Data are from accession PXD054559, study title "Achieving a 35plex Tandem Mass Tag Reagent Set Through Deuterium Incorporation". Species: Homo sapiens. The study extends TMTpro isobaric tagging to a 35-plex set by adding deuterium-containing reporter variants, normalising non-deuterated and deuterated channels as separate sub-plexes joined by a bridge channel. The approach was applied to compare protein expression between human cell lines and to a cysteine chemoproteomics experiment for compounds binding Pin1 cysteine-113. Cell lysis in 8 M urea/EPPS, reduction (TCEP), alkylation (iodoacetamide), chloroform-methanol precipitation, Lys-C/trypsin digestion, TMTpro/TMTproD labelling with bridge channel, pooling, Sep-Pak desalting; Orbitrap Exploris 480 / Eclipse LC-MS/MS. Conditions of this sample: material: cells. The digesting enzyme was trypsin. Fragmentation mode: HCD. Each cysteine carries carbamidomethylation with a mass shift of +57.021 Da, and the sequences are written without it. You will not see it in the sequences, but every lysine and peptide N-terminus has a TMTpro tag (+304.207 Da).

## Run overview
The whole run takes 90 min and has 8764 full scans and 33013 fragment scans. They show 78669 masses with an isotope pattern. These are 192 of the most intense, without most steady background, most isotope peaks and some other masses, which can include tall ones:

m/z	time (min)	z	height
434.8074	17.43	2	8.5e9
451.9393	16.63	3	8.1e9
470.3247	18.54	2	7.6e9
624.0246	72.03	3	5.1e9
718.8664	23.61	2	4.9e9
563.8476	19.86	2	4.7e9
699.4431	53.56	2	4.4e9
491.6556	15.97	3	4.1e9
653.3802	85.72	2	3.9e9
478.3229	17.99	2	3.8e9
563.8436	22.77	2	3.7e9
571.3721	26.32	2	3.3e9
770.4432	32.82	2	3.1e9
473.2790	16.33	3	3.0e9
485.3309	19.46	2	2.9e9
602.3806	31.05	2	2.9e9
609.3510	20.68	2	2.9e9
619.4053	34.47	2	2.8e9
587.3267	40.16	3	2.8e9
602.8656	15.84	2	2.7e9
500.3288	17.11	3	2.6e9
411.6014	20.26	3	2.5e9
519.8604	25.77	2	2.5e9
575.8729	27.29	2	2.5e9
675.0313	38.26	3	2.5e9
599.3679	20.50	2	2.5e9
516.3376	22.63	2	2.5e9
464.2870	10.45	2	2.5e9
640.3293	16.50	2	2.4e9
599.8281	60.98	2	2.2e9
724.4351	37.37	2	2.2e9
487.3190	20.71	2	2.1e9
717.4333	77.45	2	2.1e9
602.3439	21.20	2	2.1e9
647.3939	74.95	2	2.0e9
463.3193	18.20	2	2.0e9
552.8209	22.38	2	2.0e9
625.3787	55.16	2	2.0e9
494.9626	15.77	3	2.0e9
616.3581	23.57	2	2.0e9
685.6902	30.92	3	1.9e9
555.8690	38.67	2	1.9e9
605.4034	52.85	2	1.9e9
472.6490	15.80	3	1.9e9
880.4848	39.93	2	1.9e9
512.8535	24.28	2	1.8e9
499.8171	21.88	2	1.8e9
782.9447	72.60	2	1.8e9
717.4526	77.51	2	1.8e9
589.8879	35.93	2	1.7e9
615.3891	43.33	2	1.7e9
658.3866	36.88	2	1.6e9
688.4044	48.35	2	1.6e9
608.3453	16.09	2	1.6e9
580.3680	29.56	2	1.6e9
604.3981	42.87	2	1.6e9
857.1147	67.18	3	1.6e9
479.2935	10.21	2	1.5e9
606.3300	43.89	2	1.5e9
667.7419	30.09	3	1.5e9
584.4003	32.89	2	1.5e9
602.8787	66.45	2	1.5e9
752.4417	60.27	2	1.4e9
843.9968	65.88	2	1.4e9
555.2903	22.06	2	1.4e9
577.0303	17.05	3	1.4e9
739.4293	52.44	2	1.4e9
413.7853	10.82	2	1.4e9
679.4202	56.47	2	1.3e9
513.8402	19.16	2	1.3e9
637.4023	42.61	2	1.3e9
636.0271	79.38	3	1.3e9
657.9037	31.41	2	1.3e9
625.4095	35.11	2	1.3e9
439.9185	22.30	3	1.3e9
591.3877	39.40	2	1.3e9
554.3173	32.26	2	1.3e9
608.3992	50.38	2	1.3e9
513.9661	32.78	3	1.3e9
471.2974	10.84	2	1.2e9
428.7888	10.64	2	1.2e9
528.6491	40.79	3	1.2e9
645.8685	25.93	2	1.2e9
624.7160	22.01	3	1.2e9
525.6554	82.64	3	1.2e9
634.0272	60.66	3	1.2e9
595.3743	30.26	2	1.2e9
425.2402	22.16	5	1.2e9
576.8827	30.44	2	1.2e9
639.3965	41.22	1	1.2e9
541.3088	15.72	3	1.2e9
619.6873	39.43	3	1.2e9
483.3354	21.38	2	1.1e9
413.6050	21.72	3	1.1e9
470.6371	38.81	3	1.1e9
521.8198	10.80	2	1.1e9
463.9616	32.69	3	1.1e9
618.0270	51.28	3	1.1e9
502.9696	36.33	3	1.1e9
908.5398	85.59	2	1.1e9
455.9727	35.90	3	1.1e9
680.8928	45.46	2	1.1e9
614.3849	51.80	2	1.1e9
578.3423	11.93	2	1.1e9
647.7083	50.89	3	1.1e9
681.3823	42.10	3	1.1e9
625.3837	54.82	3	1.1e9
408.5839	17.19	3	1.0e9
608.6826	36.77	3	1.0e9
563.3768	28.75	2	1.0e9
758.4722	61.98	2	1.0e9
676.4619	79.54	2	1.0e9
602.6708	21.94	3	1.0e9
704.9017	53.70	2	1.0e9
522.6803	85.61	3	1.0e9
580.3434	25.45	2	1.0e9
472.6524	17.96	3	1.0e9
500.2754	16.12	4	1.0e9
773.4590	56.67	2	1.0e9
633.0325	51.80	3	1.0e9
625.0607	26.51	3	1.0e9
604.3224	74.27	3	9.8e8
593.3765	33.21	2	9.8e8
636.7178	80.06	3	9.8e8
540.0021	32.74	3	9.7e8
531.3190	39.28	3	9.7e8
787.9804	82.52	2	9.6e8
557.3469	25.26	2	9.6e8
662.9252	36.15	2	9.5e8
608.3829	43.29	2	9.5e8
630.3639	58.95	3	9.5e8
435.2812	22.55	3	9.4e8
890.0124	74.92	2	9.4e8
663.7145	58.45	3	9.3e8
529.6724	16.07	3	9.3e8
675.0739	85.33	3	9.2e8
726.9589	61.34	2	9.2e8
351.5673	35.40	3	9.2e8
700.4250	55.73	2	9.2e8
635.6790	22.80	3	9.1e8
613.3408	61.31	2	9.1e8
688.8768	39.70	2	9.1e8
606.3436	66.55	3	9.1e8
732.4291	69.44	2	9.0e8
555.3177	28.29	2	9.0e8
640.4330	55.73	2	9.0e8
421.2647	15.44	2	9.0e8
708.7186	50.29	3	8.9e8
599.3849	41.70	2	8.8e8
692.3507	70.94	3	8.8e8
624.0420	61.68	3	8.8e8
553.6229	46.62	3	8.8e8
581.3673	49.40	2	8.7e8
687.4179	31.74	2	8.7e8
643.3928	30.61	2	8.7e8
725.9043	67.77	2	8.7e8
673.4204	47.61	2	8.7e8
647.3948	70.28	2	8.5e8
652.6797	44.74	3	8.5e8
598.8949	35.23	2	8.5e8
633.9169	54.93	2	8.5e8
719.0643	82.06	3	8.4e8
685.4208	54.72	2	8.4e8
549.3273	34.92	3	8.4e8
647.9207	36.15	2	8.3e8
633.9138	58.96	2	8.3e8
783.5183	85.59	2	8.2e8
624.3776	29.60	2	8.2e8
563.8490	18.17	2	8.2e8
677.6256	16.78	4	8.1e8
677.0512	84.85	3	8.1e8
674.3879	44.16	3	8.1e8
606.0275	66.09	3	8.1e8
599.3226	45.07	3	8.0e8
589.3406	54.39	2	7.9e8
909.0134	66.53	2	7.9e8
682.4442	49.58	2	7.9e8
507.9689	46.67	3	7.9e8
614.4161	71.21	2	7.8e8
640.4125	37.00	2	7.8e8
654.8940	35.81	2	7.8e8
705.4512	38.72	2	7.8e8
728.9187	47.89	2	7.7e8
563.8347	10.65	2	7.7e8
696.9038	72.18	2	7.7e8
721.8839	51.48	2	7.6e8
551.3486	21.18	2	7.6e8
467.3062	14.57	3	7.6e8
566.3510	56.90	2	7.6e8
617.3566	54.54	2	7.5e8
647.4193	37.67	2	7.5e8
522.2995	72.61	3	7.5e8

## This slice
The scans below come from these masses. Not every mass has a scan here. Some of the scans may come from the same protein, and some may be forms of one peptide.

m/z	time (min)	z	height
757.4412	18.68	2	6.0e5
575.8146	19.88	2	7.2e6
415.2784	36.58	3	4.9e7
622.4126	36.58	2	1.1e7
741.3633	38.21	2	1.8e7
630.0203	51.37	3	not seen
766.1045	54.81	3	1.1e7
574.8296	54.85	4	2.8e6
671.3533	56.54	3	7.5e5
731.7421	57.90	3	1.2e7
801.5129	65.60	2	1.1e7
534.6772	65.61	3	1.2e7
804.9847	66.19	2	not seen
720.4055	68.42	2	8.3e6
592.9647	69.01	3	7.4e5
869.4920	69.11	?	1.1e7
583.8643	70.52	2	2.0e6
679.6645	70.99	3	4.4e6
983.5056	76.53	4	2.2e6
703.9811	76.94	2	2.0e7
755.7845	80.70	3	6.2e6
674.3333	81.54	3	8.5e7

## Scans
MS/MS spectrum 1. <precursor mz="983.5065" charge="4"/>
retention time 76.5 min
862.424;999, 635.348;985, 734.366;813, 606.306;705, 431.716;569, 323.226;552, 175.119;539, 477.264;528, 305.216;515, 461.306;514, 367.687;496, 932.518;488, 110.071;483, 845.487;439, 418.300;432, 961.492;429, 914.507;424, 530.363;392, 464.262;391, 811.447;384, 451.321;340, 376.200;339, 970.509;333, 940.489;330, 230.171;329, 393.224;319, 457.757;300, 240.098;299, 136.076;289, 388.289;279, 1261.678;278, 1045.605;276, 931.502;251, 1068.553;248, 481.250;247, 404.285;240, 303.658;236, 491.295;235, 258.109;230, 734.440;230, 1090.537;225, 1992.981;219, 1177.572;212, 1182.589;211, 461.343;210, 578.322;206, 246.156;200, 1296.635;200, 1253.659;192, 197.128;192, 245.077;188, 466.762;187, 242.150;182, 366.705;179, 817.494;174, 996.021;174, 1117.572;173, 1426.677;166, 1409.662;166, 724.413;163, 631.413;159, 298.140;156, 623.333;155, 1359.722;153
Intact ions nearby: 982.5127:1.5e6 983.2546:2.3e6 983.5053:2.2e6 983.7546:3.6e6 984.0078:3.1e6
Likeliest peptide: GDEQQVESMTPKPVLQEENNQESFIAFAR selected as M+1
Estimated probability: 0.75
Close rivals: GDEQQVESMTPKPVLQ[Deamidated]EENNQESFIAFAR, probability 0.20
Peak assignments (top candidate): y_1 = 175.119, y_2 = 246.156, cleaved tag = 305.216, y_3-NH3 = 376.200, y_3 = 393.224, y_4 = 464.262, b_2 = 477.264, b_3 = 606.306, internal TPK = 631.413, y_6 = 724.413, b_4 = 734.366, y_7 = 811.447, b_5 = 862.424, y_8 = 940.489, b_6 = 961.492, y_9 = 1068.553, b_7 = 1090.537, b_8 = 1177.572, y_10 = 1182.589, y_11 = 1296.635, b_10 = 1409.662

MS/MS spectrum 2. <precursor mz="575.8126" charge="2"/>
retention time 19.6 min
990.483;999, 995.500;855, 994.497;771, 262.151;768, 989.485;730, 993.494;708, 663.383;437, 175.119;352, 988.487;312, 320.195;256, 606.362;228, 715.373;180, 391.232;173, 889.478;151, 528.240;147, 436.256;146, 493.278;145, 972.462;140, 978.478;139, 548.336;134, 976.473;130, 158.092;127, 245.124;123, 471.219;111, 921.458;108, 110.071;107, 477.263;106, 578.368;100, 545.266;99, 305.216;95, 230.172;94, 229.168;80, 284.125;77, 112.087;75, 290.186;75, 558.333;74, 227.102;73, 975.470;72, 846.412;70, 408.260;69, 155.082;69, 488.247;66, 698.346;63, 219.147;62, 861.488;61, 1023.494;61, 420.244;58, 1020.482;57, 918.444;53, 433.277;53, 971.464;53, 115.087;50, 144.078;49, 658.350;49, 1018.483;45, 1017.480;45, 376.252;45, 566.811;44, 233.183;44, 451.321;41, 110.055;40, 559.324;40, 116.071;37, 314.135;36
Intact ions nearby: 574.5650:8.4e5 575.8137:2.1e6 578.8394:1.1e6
Likeliest peptide: MGLGPESR
Estimated probability: 0.99
Peak assignments: immonium R-NH3 = 112.087, y_1-NH3 = 158.092, y_1 = 175.119, y_2-NH3 = 245.124, y_2 = 262.151, internal GPE = 284.125, cleaved tag = 305.216, internal PES = 314.135, a_1 = 408.260, b_1 = 436.256, y_4-NH3 = 471.219, y_4 = 488.247, b_2 = 493.278, y_5-NH3 = 528.240, y_5 = 545.266, parent-H2O++ = 566.811, a_3 = 578.368, b_3 = 606.362, y_6 = 658.350, b_4 = 663.383, y_7-NH3 = 698.346, y_7 = 715.373, a_6 = 861.488, b_6 = 889.478

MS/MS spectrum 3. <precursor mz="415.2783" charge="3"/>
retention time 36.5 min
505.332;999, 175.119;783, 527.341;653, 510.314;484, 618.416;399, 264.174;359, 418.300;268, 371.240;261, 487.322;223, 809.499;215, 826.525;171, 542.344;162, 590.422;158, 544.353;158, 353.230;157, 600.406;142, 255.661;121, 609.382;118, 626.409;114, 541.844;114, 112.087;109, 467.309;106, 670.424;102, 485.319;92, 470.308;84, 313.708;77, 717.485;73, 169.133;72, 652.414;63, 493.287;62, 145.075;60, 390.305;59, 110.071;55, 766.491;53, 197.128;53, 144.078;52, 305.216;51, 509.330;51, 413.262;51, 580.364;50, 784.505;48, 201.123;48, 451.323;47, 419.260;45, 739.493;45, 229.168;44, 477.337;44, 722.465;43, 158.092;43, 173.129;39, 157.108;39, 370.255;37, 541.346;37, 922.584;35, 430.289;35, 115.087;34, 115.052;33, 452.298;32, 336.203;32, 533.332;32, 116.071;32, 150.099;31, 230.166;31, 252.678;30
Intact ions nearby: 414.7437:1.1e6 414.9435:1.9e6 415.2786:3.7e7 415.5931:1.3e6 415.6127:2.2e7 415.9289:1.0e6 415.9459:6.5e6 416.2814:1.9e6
Likeliest peptide: LSIVPVRR
Estimated probability: 0.99
Peak assignments: immonium R-NH3 = 112.087, y_1-H2O = 157.108, y_1-NH3 = 158.092, internal VP-CO = 169.133, internal SI-CO = 173.129, y_1 = 175.119, internal VP = 197.128, internal SI = 201.123, y_4-NH3++ = 255.661, y_4++ = 264.174, cleaved tag = 305.216, y_5++ = 313.708, internal PVR = 353.230, y_6++ = 370.255, a_1 = 390.305, y_3-NH3 = 413.262, b_1 = 418.300, y_3 = 430.289, internal VPVR = 452.298, a_2 = 477.337, b_2-H2O = 487.322, b_2 = 505.332, y_4-H2O = 509.330, y_4-NH3 = 510.314, y_4 = 527.341, a_3 = 590.422, b_3-H2O = 600.406, y_5-NH3 = 609.382, b_3 = 618.416, y_5 = 626.409, b_4 = 717.485, y_6-NH3 = 722.465, y_6 = 739.493, y_7-NH3 = 809.499, y_7 = 826.525

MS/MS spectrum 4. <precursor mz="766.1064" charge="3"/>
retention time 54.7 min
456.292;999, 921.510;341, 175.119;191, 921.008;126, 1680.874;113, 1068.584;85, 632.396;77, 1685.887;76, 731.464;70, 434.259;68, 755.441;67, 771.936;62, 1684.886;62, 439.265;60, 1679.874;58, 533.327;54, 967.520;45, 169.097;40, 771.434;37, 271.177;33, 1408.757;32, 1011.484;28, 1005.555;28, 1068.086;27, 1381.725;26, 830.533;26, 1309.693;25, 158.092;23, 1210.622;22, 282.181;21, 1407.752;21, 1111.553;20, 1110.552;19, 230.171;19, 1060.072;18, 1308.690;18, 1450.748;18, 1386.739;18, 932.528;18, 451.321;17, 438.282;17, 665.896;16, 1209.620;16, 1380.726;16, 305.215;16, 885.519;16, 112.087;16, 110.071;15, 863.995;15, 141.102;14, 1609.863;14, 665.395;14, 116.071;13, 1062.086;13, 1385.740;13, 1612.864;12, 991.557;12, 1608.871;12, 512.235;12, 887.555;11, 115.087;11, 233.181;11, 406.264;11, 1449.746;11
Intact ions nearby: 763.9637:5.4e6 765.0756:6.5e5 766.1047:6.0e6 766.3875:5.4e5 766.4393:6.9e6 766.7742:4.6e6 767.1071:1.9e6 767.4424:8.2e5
Likeliest peptide: EVVVVGATNRPDALDPALR
Estimated probability: 0.99
Peak assignments: immonium R-NH3 = 112.087, internal PA-CO = 141.102, y_1-NH3 = 158.092, internal PA = 169.097, y_1 = 175.119, y_2-NH3 = 271.177, internal PAL = 282.181, cleaved tag = 305.215, a_1 = 406.264, b_1 = 434.259, y_4-H2O = 438.282, y_4-NH3 = 439.265, y_4 = 456.292, internal PDALD = 512.235, b_2 = 533.327, b_3 = 632.396, b_10++ = 665.395, b_10++ 13C = 665.896, b_4 = 731.464, y_7 = 755.441, b_12++ = 771.434, b_12++ 13C = 771.936, b_5 = 830.533, b_6 = 887.555, b_15++ = 921.008, y_9 = 967.520, y_14-NH3 = 1449.746, y_14-NH3 13C = 1450.748

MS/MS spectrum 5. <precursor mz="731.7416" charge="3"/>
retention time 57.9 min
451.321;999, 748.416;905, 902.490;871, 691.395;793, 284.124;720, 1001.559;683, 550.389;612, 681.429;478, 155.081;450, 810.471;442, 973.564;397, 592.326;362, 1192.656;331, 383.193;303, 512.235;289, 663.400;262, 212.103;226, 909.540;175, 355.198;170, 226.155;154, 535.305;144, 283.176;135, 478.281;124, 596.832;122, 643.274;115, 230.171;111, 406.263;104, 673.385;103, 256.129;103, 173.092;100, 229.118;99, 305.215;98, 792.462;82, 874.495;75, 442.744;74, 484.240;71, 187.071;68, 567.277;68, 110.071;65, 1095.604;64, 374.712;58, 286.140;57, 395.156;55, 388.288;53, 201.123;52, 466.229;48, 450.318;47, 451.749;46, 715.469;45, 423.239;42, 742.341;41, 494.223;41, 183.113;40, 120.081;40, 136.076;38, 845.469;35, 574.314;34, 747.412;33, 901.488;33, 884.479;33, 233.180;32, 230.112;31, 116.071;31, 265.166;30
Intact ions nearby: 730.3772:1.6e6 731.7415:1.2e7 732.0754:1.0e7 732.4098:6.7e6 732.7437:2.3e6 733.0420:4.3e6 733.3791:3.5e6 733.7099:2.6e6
Likeliest peptide: TEGVGPGVPGEVEMVK
Estimated probability: 0.99
Peak assignments: internal GP = 155.081, internal EG = 187.071, internal EV-CO = 201.123, internal GPG = 212.103, internal EV = 229.118, internal PGE = 284.124, internal EGV = 286.140, cleaved tag = 305.215, internal VPGE = 383.193, b_1 = 406.263, y_1 = 451.321, internal PGEVE = 512.235, b_2 = 535.305, y_2 = 550.389, b_3-H2O = 574.314, b_3 = 592.326, y_8++ = 596.832, internal PGEVEM = 643.274, a_4 = 663.400, b_4-H2O = 673.385, y_3 = 681.429, b_4 = 691.395, b_5 = 748.416, y_4-H2O = 792.462, y_4 = 810.471, b_6 = 845.469, a_7 = 874.495, b_7-H2O = 884.479, b_7 = 902.490, y_5 = 909.540, a_8 = 973.564, b_8 = 1001.559, y_7 = 1095.604, y_8 = 1192.656

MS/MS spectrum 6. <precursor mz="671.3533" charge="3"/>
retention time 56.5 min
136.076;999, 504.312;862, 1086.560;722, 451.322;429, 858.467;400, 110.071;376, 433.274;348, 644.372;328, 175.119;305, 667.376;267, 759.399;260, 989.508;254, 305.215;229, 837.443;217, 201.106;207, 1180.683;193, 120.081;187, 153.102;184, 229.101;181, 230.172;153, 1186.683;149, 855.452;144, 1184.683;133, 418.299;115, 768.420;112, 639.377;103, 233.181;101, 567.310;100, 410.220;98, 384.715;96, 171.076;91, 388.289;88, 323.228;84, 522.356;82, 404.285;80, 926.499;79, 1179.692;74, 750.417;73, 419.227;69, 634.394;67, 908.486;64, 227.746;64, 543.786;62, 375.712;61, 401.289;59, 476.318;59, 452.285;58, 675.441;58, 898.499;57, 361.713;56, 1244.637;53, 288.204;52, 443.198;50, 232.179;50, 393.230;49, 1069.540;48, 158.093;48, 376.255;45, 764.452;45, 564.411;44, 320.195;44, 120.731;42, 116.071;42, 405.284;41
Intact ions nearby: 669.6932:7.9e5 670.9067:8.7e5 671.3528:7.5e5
Likeliest peptide: QAYTSAPMVDNELLR
Estimated probability: 0.99
Peak assignments: immonium Y = 136.076, y_1-NH3 = 158.093, y_1 = 175.119, internal PM-CO = 201.106, internal PM = 229.101, y_2 = 288.204, cleaved tag = 305.215, y_3 = 401.289, a_1 = 405.284, b_1 = 433.274, internal PMVD = 443.198, a_2 = 476.318, b_2 = 504.312, y_9++ = 543.786, a_3 = 639.377, y_5 = 644.372, b_3 = 667.376, b_4-H2O = 750.417, y_6 = 759.399, b_4 = 768.420, b_5-H2O = 837.443, b_5 = 855.452, y_7 = 858.467, a_6 = 898.499, b_6-H2O = 908.486, b_6 = 926.499, y_8 = 989.508, y_9-NH3 = 1069.540, y_9 = 1086.560, y_11 = 1244.637

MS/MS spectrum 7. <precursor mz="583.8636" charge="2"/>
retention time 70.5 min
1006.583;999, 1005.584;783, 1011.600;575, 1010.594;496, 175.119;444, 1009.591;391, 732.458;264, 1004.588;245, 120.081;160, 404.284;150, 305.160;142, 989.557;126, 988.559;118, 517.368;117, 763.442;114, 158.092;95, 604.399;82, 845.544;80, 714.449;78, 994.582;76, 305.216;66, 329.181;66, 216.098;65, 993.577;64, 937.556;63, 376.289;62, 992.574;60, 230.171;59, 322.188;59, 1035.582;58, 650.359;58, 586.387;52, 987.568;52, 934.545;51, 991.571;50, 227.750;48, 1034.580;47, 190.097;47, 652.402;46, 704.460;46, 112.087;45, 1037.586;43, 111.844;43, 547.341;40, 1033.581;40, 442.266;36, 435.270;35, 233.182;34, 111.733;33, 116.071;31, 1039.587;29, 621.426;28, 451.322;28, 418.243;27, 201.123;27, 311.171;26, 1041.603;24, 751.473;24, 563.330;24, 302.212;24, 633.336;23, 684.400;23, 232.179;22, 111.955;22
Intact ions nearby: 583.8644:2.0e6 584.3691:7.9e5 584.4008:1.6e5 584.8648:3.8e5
Likeliest peptide: VLSQIFR
Estimated probability: 0.99
Peak assignments: immonium R-NH3 = 112.087, immonium F = 120.081, y_1-NH3 = 158.092, y_1 = 175.119, y_2-NH3 = 305.160, cleaved tag = 305.216, internal LSQ-H2O = 311.171, y_2 = 322.188, internal LSQ = 329.181, a_1 = 376.289, b_1 = 404.284, y_3-NH3 = 418.243, y_3 = 435.270, internal LSQI = 442.266, b_2 = 517.368, y_4 = 563.330, b_3-H2O = 586.387, b_3 = 604.399, y_5-NH3 = 633.336, y_5 = 650.359, a_4 = 704.460, b_4-H2O = 714.449, b_4 = 732.458, y_6 = 763.442, b_5 = 845.544

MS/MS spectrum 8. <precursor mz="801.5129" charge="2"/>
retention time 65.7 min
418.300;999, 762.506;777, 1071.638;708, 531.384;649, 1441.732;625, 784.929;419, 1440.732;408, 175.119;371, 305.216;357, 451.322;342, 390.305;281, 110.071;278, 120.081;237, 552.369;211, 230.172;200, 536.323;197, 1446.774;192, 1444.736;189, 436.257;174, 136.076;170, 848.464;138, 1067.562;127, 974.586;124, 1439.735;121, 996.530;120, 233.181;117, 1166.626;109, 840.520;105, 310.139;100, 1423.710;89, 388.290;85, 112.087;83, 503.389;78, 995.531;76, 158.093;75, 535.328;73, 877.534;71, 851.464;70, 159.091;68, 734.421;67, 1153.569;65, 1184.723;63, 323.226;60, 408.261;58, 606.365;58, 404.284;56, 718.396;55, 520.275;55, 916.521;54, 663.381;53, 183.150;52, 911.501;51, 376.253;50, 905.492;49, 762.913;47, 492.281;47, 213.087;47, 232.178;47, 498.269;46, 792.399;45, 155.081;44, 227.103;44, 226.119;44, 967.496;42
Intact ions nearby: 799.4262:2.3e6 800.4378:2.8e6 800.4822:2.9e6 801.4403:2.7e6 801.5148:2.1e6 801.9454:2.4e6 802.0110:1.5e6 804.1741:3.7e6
Likeliest peptide: IIPPDPITK
Estimated probability: 0.99
Peak assignments: internal PD = 213.087, cleaved tag = 305.216, internal PPD = 310.139, a_1 = 390.305, b_1 = 418.300, y_1 = 451.322, a_2 = 503.389, internal PPDPI = 520.275, b_2 = 531.384, y_7++ = 536.323, y_2 = 552.369, y_4 = 762.506, b_5 = 840.520, y_5 = 877.534, y_6 = 974.586, y_7 = 1071.638, y_8 = 1184.723
Likely interfering peptide: MVAGANFYIVGR [z=2] - y_1 = 175.119, b_2 = 535.328, b_3 = 606.365, b_4 = 663.381, b_5 = 734.421, b_6 = 848.464, b_7 = 995.531, y_9 = 996.530, y_10 = 1067.562

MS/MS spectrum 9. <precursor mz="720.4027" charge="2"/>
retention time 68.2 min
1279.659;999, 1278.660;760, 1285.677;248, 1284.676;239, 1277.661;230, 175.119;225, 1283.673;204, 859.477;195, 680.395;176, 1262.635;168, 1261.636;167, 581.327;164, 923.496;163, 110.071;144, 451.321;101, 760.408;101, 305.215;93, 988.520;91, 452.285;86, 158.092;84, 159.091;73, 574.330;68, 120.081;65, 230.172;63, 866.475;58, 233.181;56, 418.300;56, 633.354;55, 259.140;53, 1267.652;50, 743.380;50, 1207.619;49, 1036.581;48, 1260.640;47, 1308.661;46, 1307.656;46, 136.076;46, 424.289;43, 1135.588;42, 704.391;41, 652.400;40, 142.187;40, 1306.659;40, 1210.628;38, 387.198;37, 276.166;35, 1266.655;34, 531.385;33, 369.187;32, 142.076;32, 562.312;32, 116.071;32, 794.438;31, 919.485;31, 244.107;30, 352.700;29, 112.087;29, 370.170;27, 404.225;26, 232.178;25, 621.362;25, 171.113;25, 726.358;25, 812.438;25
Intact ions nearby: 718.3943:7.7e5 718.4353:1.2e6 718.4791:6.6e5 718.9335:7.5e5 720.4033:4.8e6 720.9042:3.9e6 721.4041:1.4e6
Likeliest peptide: FEVWGLQTR
Estimated probability: 0.99
Peak assignments: immonium R-NH3 = 112.087, immonium F = 120.081, y_1-NH3 = 158.092, immonium W = 159.091, y_1 = 175.119, y_2-NH3 = 259.140, y_2 = 276.166, cleaved tag = 305.215, y_3-NH3 = 387.198, y_3 = 404.225, a_1 = 424.289, b_1 = 452.285, y_5 = 574.330, b_2 = 581.327, a_3 = 652.400, b_3 = 680.395, y_6-NH3 = 743.380, y_6 = 760.408, y_7 = 859.477, b_4 = 866.475, b_5 = 923.496, y_8 = 988.520, b_6 = 1036.581

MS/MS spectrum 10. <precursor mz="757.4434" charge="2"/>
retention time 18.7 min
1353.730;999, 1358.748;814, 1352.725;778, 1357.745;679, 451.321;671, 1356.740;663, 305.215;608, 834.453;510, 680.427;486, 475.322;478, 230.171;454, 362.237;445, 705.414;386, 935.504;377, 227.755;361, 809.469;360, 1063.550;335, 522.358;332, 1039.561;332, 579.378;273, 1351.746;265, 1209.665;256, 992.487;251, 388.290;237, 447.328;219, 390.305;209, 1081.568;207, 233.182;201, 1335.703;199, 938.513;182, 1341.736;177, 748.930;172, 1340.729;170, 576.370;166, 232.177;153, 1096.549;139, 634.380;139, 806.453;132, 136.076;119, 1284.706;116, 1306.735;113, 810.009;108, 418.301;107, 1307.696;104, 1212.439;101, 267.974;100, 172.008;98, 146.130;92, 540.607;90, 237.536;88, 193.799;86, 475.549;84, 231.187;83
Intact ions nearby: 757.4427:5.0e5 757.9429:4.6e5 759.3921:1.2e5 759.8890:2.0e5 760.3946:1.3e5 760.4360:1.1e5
Likeliest peptide: GITEETQK
Estimated probability: 0.99
Peak assignments: cleaved tag = 305.215, b_1 = 362.237, a_2 = 447.328, y_1 = 451.321, b_2 = 475.322, b_3 = 576.370, y_2 = 579.378, y_3 = 680.427, b_4 = 705.414, parent-NH3++ = 748.930, y_4 = 809.469, b_5 = 834.453, b_6 = 935.504, y_5 = 938.513, y_6 = 1039.561, b_7 = 1063.550

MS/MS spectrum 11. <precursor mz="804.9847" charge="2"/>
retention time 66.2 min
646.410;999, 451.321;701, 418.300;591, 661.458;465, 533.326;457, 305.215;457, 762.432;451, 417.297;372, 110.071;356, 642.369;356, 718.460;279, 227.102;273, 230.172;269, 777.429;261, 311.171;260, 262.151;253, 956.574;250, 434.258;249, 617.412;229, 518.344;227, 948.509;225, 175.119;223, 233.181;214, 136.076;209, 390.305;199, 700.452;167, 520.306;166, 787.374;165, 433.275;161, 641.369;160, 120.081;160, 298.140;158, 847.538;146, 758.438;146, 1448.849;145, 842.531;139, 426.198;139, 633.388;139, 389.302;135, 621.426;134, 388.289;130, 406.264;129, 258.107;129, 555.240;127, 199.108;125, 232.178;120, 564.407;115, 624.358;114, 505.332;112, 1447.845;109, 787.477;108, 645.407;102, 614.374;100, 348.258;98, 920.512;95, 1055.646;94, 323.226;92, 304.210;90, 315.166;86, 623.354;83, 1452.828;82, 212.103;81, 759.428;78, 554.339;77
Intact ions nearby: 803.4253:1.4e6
Likeliest peptide: QSIEWPLK
Estimated probability: 0.99
Peak assignments: cleaved tag = 305.215, b_1 = 433.275, y_1 = 451.321, b_2 = 520.306, y_2 = 564.407, b_3 = 633.388, y_3 = 661.458, b_4 = 762.432, y_4 = 847.538, a_5 = 920.512, b_5 = 948.509

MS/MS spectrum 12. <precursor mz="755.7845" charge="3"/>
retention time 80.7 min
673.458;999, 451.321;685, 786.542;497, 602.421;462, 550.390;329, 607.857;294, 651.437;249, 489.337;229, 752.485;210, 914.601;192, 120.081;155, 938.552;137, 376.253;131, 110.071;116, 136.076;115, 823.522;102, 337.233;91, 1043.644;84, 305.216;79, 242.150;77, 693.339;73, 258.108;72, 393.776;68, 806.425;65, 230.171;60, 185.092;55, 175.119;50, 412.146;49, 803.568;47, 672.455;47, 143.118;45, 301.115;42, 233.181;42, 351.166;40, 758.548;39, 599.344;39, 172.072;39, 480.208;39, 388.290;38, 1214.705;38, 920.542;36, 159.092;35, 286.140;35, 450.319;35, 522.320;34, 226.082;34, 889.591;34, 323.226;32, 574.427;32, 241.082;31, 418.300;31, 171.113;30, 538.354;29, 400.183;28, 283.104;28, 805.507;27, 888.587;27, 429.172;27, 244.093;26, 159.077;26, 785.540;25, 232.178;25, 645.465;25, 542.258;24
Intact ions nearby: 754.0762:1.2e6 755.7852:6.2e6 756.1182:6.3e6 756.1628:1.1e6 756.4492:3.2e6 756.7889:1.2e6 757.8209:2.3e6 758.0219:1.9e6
Likeliest peptide: ALLALQENGLDATTVK
Estimated probability: 0.99
Peak assignments: internal GL-CO = 143.118, internal GL = 171.113, internal NG = 172.072, internal EN-H2O = 226.082, internal LQ = 242.150, internal EN = 244.093, internal QE = 258.108, internal ENG-H2O = 283.104, internal GLD = 286.140, internal ENG = 301.115, cleaved tag = 305.216, b_1 = 376.253, internal NGLD = 400.183, internal QENG = 429.172, y_1 = 451.321, b_2 = 489.337, y_2 = 550.390, a_3 = 574.427, b_3 = 602.421, a_4 = 645.465, y_3 = 651.437, b_4 = 673.458, y_4 = 752.485, a_5 = 758.548, b_5 = 786.542, y_5-H2O = 805.507, y_5 = 823.522, b_6 = 914.601, y_6-H2O = 920.542, y_6 = 938.552, b_7 = 1043.644, b_9 = 1214.705

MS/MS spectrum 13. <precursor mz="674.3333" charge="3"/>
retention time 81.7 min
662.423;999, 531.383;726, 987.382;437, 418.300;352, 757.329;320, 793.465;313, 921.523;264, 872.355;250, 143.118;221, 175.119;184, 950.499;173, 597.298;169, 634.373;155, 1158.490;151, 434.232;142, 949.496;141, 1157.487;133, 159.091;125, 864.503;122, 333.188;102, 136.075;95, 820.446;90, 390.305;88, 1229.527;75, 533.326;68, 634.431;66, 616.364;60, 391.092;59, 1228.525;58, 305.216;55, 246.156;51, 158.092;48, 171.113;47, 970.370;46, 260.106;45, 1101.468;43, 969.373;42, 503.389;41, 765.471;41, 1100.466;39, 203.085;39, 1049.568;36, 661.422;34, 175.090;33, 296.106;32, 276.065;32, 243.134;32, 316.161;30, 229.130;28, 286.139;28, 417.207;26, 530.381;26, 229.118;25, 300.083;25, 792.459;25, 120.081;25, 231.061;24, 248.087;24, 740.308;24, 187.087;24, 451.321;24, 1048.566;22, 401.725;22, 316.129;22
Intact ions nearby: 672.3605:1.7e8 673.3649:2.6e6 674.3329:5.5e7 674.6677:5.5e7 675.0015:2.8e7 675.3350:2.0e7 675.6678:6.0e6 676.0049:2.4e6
Likeliest peptide: LLMMAGIDDCYTSAR
Estimated probability: 0.99
Peak assignments: immonium Y = 136.075, internal GI-CO = 143.118, y_1-NH3 = 158.092, internal GI = 171.113, internal MA-CO = 175.090, y_1 = 175.119, internal MA = 203.085, internal ID = 229.118, y_2-NH3 = 229.130, internal DD = 231.061, y_2 = 246.156, internal MAG = 260.106, internal DC = 276.065, internal GID = 286.139, cleaved tag = 305.216, y_3-NH3 = 316.161, y_3 = 333.188, a_1 = 390.305, internal DDC = 391.092, y_4-NH3 = 417.207, b_1 = 418.300, y_4 = 434.232, a_2 = 503.389, b_2 = 531.383, y_5 = 597.298, a_3 = 634.431, b_3 = 662.423, y_6-NH3 = 740.308, y_6 = 757.329, a_4 = 765.471, b_4 = 793.465, b_5 = 864.503, y_7 = 872.355, b_6 = 921.523, y_8-H2O = 969.373, y_8-H2O 13C = 970.370, y_8 = 987.382, y_9 = 1100.466, y_9 13C = 1101.468, y_10 = 1157.487, y_10 13C = 1158.490, y_11 = 1228.525, y_11 13C = 1229.527

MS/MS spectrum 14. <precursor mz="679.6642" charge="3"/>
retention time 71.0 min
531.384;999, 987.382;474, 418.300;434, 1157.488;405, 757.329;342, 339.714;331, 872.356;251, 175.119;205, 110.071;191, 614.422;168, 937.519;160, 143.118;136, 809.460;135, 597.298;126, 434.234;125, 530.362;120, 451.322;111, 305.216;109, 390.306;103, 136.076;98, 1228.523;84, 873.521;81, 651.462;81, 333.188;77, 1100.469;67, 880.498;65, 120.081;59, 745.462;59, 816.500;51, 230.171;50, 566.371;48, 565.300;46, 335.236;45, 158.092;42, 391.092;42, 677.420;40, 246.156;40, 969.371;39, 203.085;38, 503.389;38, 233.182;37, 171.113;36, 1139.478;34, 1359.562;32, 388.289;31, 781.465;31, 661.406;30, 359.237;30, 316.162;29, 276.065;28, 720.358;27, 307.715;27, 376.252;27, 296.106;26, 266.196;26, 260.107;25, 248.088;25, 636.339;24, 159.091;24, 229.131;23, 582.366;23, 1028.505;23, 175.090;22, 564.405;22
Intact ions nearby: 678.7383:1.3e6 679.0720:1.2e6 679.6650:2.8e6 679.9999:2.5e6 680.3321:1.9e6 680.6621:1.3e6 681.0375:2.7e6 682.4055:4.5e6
Against scan 13, the neutral mass is about 15.99 Da heavier. The peaks in common include that scan's y_4, y_5, y_6, y_7, y_8, y_9, y_10 and y_11. Moved by the same mass: that scan's b_4 to 809.460, b_5 to 880.498, b_6 to 937.519.
Likeliest peptide: LLM[Oxidation]MAGIDDCYTSAR
Estimated probability: 0.98
Peak assignments: immonium Y = 136.076, internal GI-CO = 143.118, y_1-NH3 = 158.092, internal GI = 171.113, internal MA-CO = 175.090, y_1 = 175.119, internal MA = 203.085, y_2-NH3 = 229.131, y_2 = 246.156, internal MAG = 260.107, internal DC = 276.065, cleaved tag = 305.216, y_3-NH3 = 316.162, y_3 = 333.188, a_1 = 390.306, internal DDC = 391.092, b_1 = 418.300, y_4 = 434.234, a_2 = 503.389, b_2 = 531.384, y_5 = 597.298, b_3-CH4SO = 614.422, b_4-CH4SO = 745.462, y_6 = 757.329, a_4 = 781.465, b_4 = 809.460, b_5-CH4SO = 816.500, y_7 = 872.356, b_6-CH4SO = 873.521, b_5 = 880.498, b_6 = 937.519, y_8-H2O = 969.371, y_8 = 987.382, y_9 = 1100.469, y_10-H2O = 1139.478, y_10 = 1157.488, y_11 = 1228.523, y_12 = 1359.562

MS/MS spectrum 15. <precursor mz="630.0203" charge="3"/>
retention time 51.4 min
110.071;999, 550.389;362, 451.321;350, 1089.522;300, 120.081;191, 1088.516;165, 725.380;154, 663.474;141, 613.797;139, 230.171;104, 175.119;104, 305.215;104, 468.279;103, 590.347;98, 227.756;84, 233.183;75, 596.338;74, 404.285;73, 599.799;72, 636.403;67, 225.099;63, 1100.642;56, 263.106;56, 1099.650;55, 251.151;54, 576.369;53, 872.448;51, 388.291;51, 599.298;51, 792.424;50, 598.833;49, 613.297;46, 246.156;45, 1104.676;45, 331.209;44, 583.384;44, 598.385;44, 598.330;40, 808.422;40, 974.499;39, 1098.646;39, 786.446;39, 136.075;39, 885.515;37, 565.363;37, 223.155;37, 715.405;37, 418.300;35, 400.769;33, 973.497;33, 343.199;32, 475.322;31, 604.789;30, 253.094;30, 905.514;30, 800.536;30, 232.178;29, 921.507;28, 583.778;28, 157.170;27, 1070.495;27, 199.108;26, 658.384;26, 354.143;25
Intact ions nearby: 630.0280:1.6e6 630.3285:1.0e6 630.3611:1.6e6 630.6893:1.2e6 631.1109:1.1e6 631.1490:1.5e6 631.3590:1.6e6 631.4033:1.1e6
Likeliest peptide: YQEFTDHLVK
Estimated probability: 0.99
Peak assignments: immonium H = 110.071, immonium F = 120.081, immonium Y = 136.075, internal HL-CO = 223.155, internal DH-CO = 225.099, internal HL = 251.151, internal DH = 253.094, cleaved tag = 305.215, internal TDH = 354.143, y_4++ = 400.769, y_1 = 451.321, b_1 = 468.279, y_2 = 550.389, b_2 = 596.338, b_7++ = 613.297, y_3 = 663.474, b_3 = 725.380, y_4 = 800.536, b_4 = 872.448, b_5 = 973.497, b_5 13C = 974.499, b_6 = 1088.516

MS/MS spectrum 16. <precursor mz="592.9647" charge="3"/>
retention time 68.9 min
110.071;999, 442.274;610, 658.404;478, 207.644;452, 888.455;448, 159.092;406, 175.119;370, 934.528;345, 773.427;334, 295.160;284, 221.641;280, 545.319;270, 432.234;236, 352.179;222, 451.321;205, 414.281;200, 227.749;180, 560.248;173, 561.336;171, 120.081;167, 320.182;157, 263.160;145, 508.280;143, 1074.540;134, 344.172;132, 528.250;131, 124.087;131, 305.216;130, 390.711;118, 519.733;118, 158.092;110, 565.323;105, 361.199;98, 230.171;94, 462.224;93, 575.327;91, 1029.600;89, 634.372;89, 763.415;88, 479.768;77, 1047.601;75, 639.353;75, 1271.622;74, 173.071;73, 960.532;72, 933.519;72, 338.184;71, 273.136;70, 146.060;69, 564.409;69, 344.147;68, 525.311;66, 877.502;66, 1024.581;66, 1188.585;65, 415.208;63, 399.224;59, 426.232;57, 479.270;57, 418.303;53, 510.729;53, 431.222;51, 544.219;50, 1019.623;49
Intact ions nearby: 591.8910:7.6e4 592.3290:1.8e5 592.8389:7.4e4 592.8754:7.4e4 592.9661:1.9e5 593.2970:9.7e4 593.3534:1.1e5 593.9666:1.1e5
Likeliest peptide: HM[Oxidation]NWDDLLAWR
Estimated probability: 0.99
Peak assignments: immonium H = 110.071, y_1-NH3 = 158.092, immonium W = 159.092, y_1 = 175.119, b_1++ = 221.641, b_2++ = 295.160, cleaved tag = 305.216, internal DDL = 344.147, y_2-NH3 = 344.172, b_3++ = 352.179, y_2 = 361.199, a_1 = 414.281, y_3-NH3 = 415.208, y_3 = 432.234, b_1 = 442.274, b_2-CH4SO = 525.311, y_4 = 545.319, b_6++ = 560.248, b_3-CH4SO = 639.353, y_5 = 658.404, y_6 = 773.427, y_7 = 888.455, y_8 = 1074.540, y_9 = 1188.585, y_10-CH4SO = 1271.622

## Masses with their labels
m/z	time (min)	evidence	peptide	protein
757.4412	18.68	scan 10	GITEETQK	MED14
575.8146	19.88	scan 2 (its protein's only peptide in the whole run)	MGLGPESR	MRPL17 (rests on one peptide)
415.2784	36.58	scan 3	LSIVPVRR	RPS2
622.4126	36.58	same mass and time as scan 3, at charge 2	LSIVPVRR	RPS2
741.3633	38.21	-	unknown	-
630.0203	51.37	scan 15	YQEFTDHLVK	RPS2
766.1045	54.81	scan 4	EVVVVGATNRPDALDPALR	AFG2B
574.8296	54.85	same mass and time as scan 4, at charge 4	EVVVVGATNRPDALDPALR	AFG2B
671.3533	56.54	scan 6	QAYTSAPMVDNELLR	ZC3H13
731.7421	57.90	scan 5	TEGVGPGVPGEVEMVK	MAPK3
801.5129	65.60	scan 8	IIPPDPITK	MED14
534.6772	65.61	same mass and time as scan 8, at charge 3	IIPPDPITK	MED14
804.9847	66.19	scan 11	QSIEWPLK	AFG2B
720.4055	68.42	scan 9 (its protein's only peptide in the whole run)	FEVWGLQTR	PITPNC1 (rests on one peptide)
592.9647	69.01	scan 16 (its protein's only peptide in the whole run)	HM[Oxidation]NWDDLLAWR	RPS6KB2 (rests on one peptide)
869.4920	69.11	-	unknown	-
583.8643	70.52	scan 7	VLSQIFR	AFG2B
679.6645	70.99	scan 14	LLM[Oxidation]MAGIDDCYTSAR	RPS2
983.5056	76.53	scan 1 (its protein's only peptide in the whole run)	GDEQQVESMTPKPVLQEENNQESFIAFAR selected as M+1 (uncertain)	EFL1 (rests on one peptide)
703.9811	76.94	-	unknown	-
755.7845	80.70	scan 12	ALLALQENGLDATTVK	AFG2B
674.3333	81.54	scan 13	LLMMAGIDDCYTSAR	RPS2

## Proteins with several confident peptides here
- Scans 3, 13, 14 and 15: 3 peptides of Small ribosomal subunit protein uS5 (RPS2, P15880). These scans cover residues 160-167, 213-227 and 266-275 of its 293 residues.
- Scans 4, 7, 11 and 12: 4 peptides of ATPase family gene 2 protein homolog B (AFG2B, Q9BVQ7). These scans cover residues 337-355, 478-485, 545-551 and 700-715 of its 753 residues.
- Scans 8 and 10: 2 peptides of Mediator of RNA polymerase II transcription subunit 14 (MED14, O60244). These scans cover residues 177-185 and 692-699 of its 1454 residues.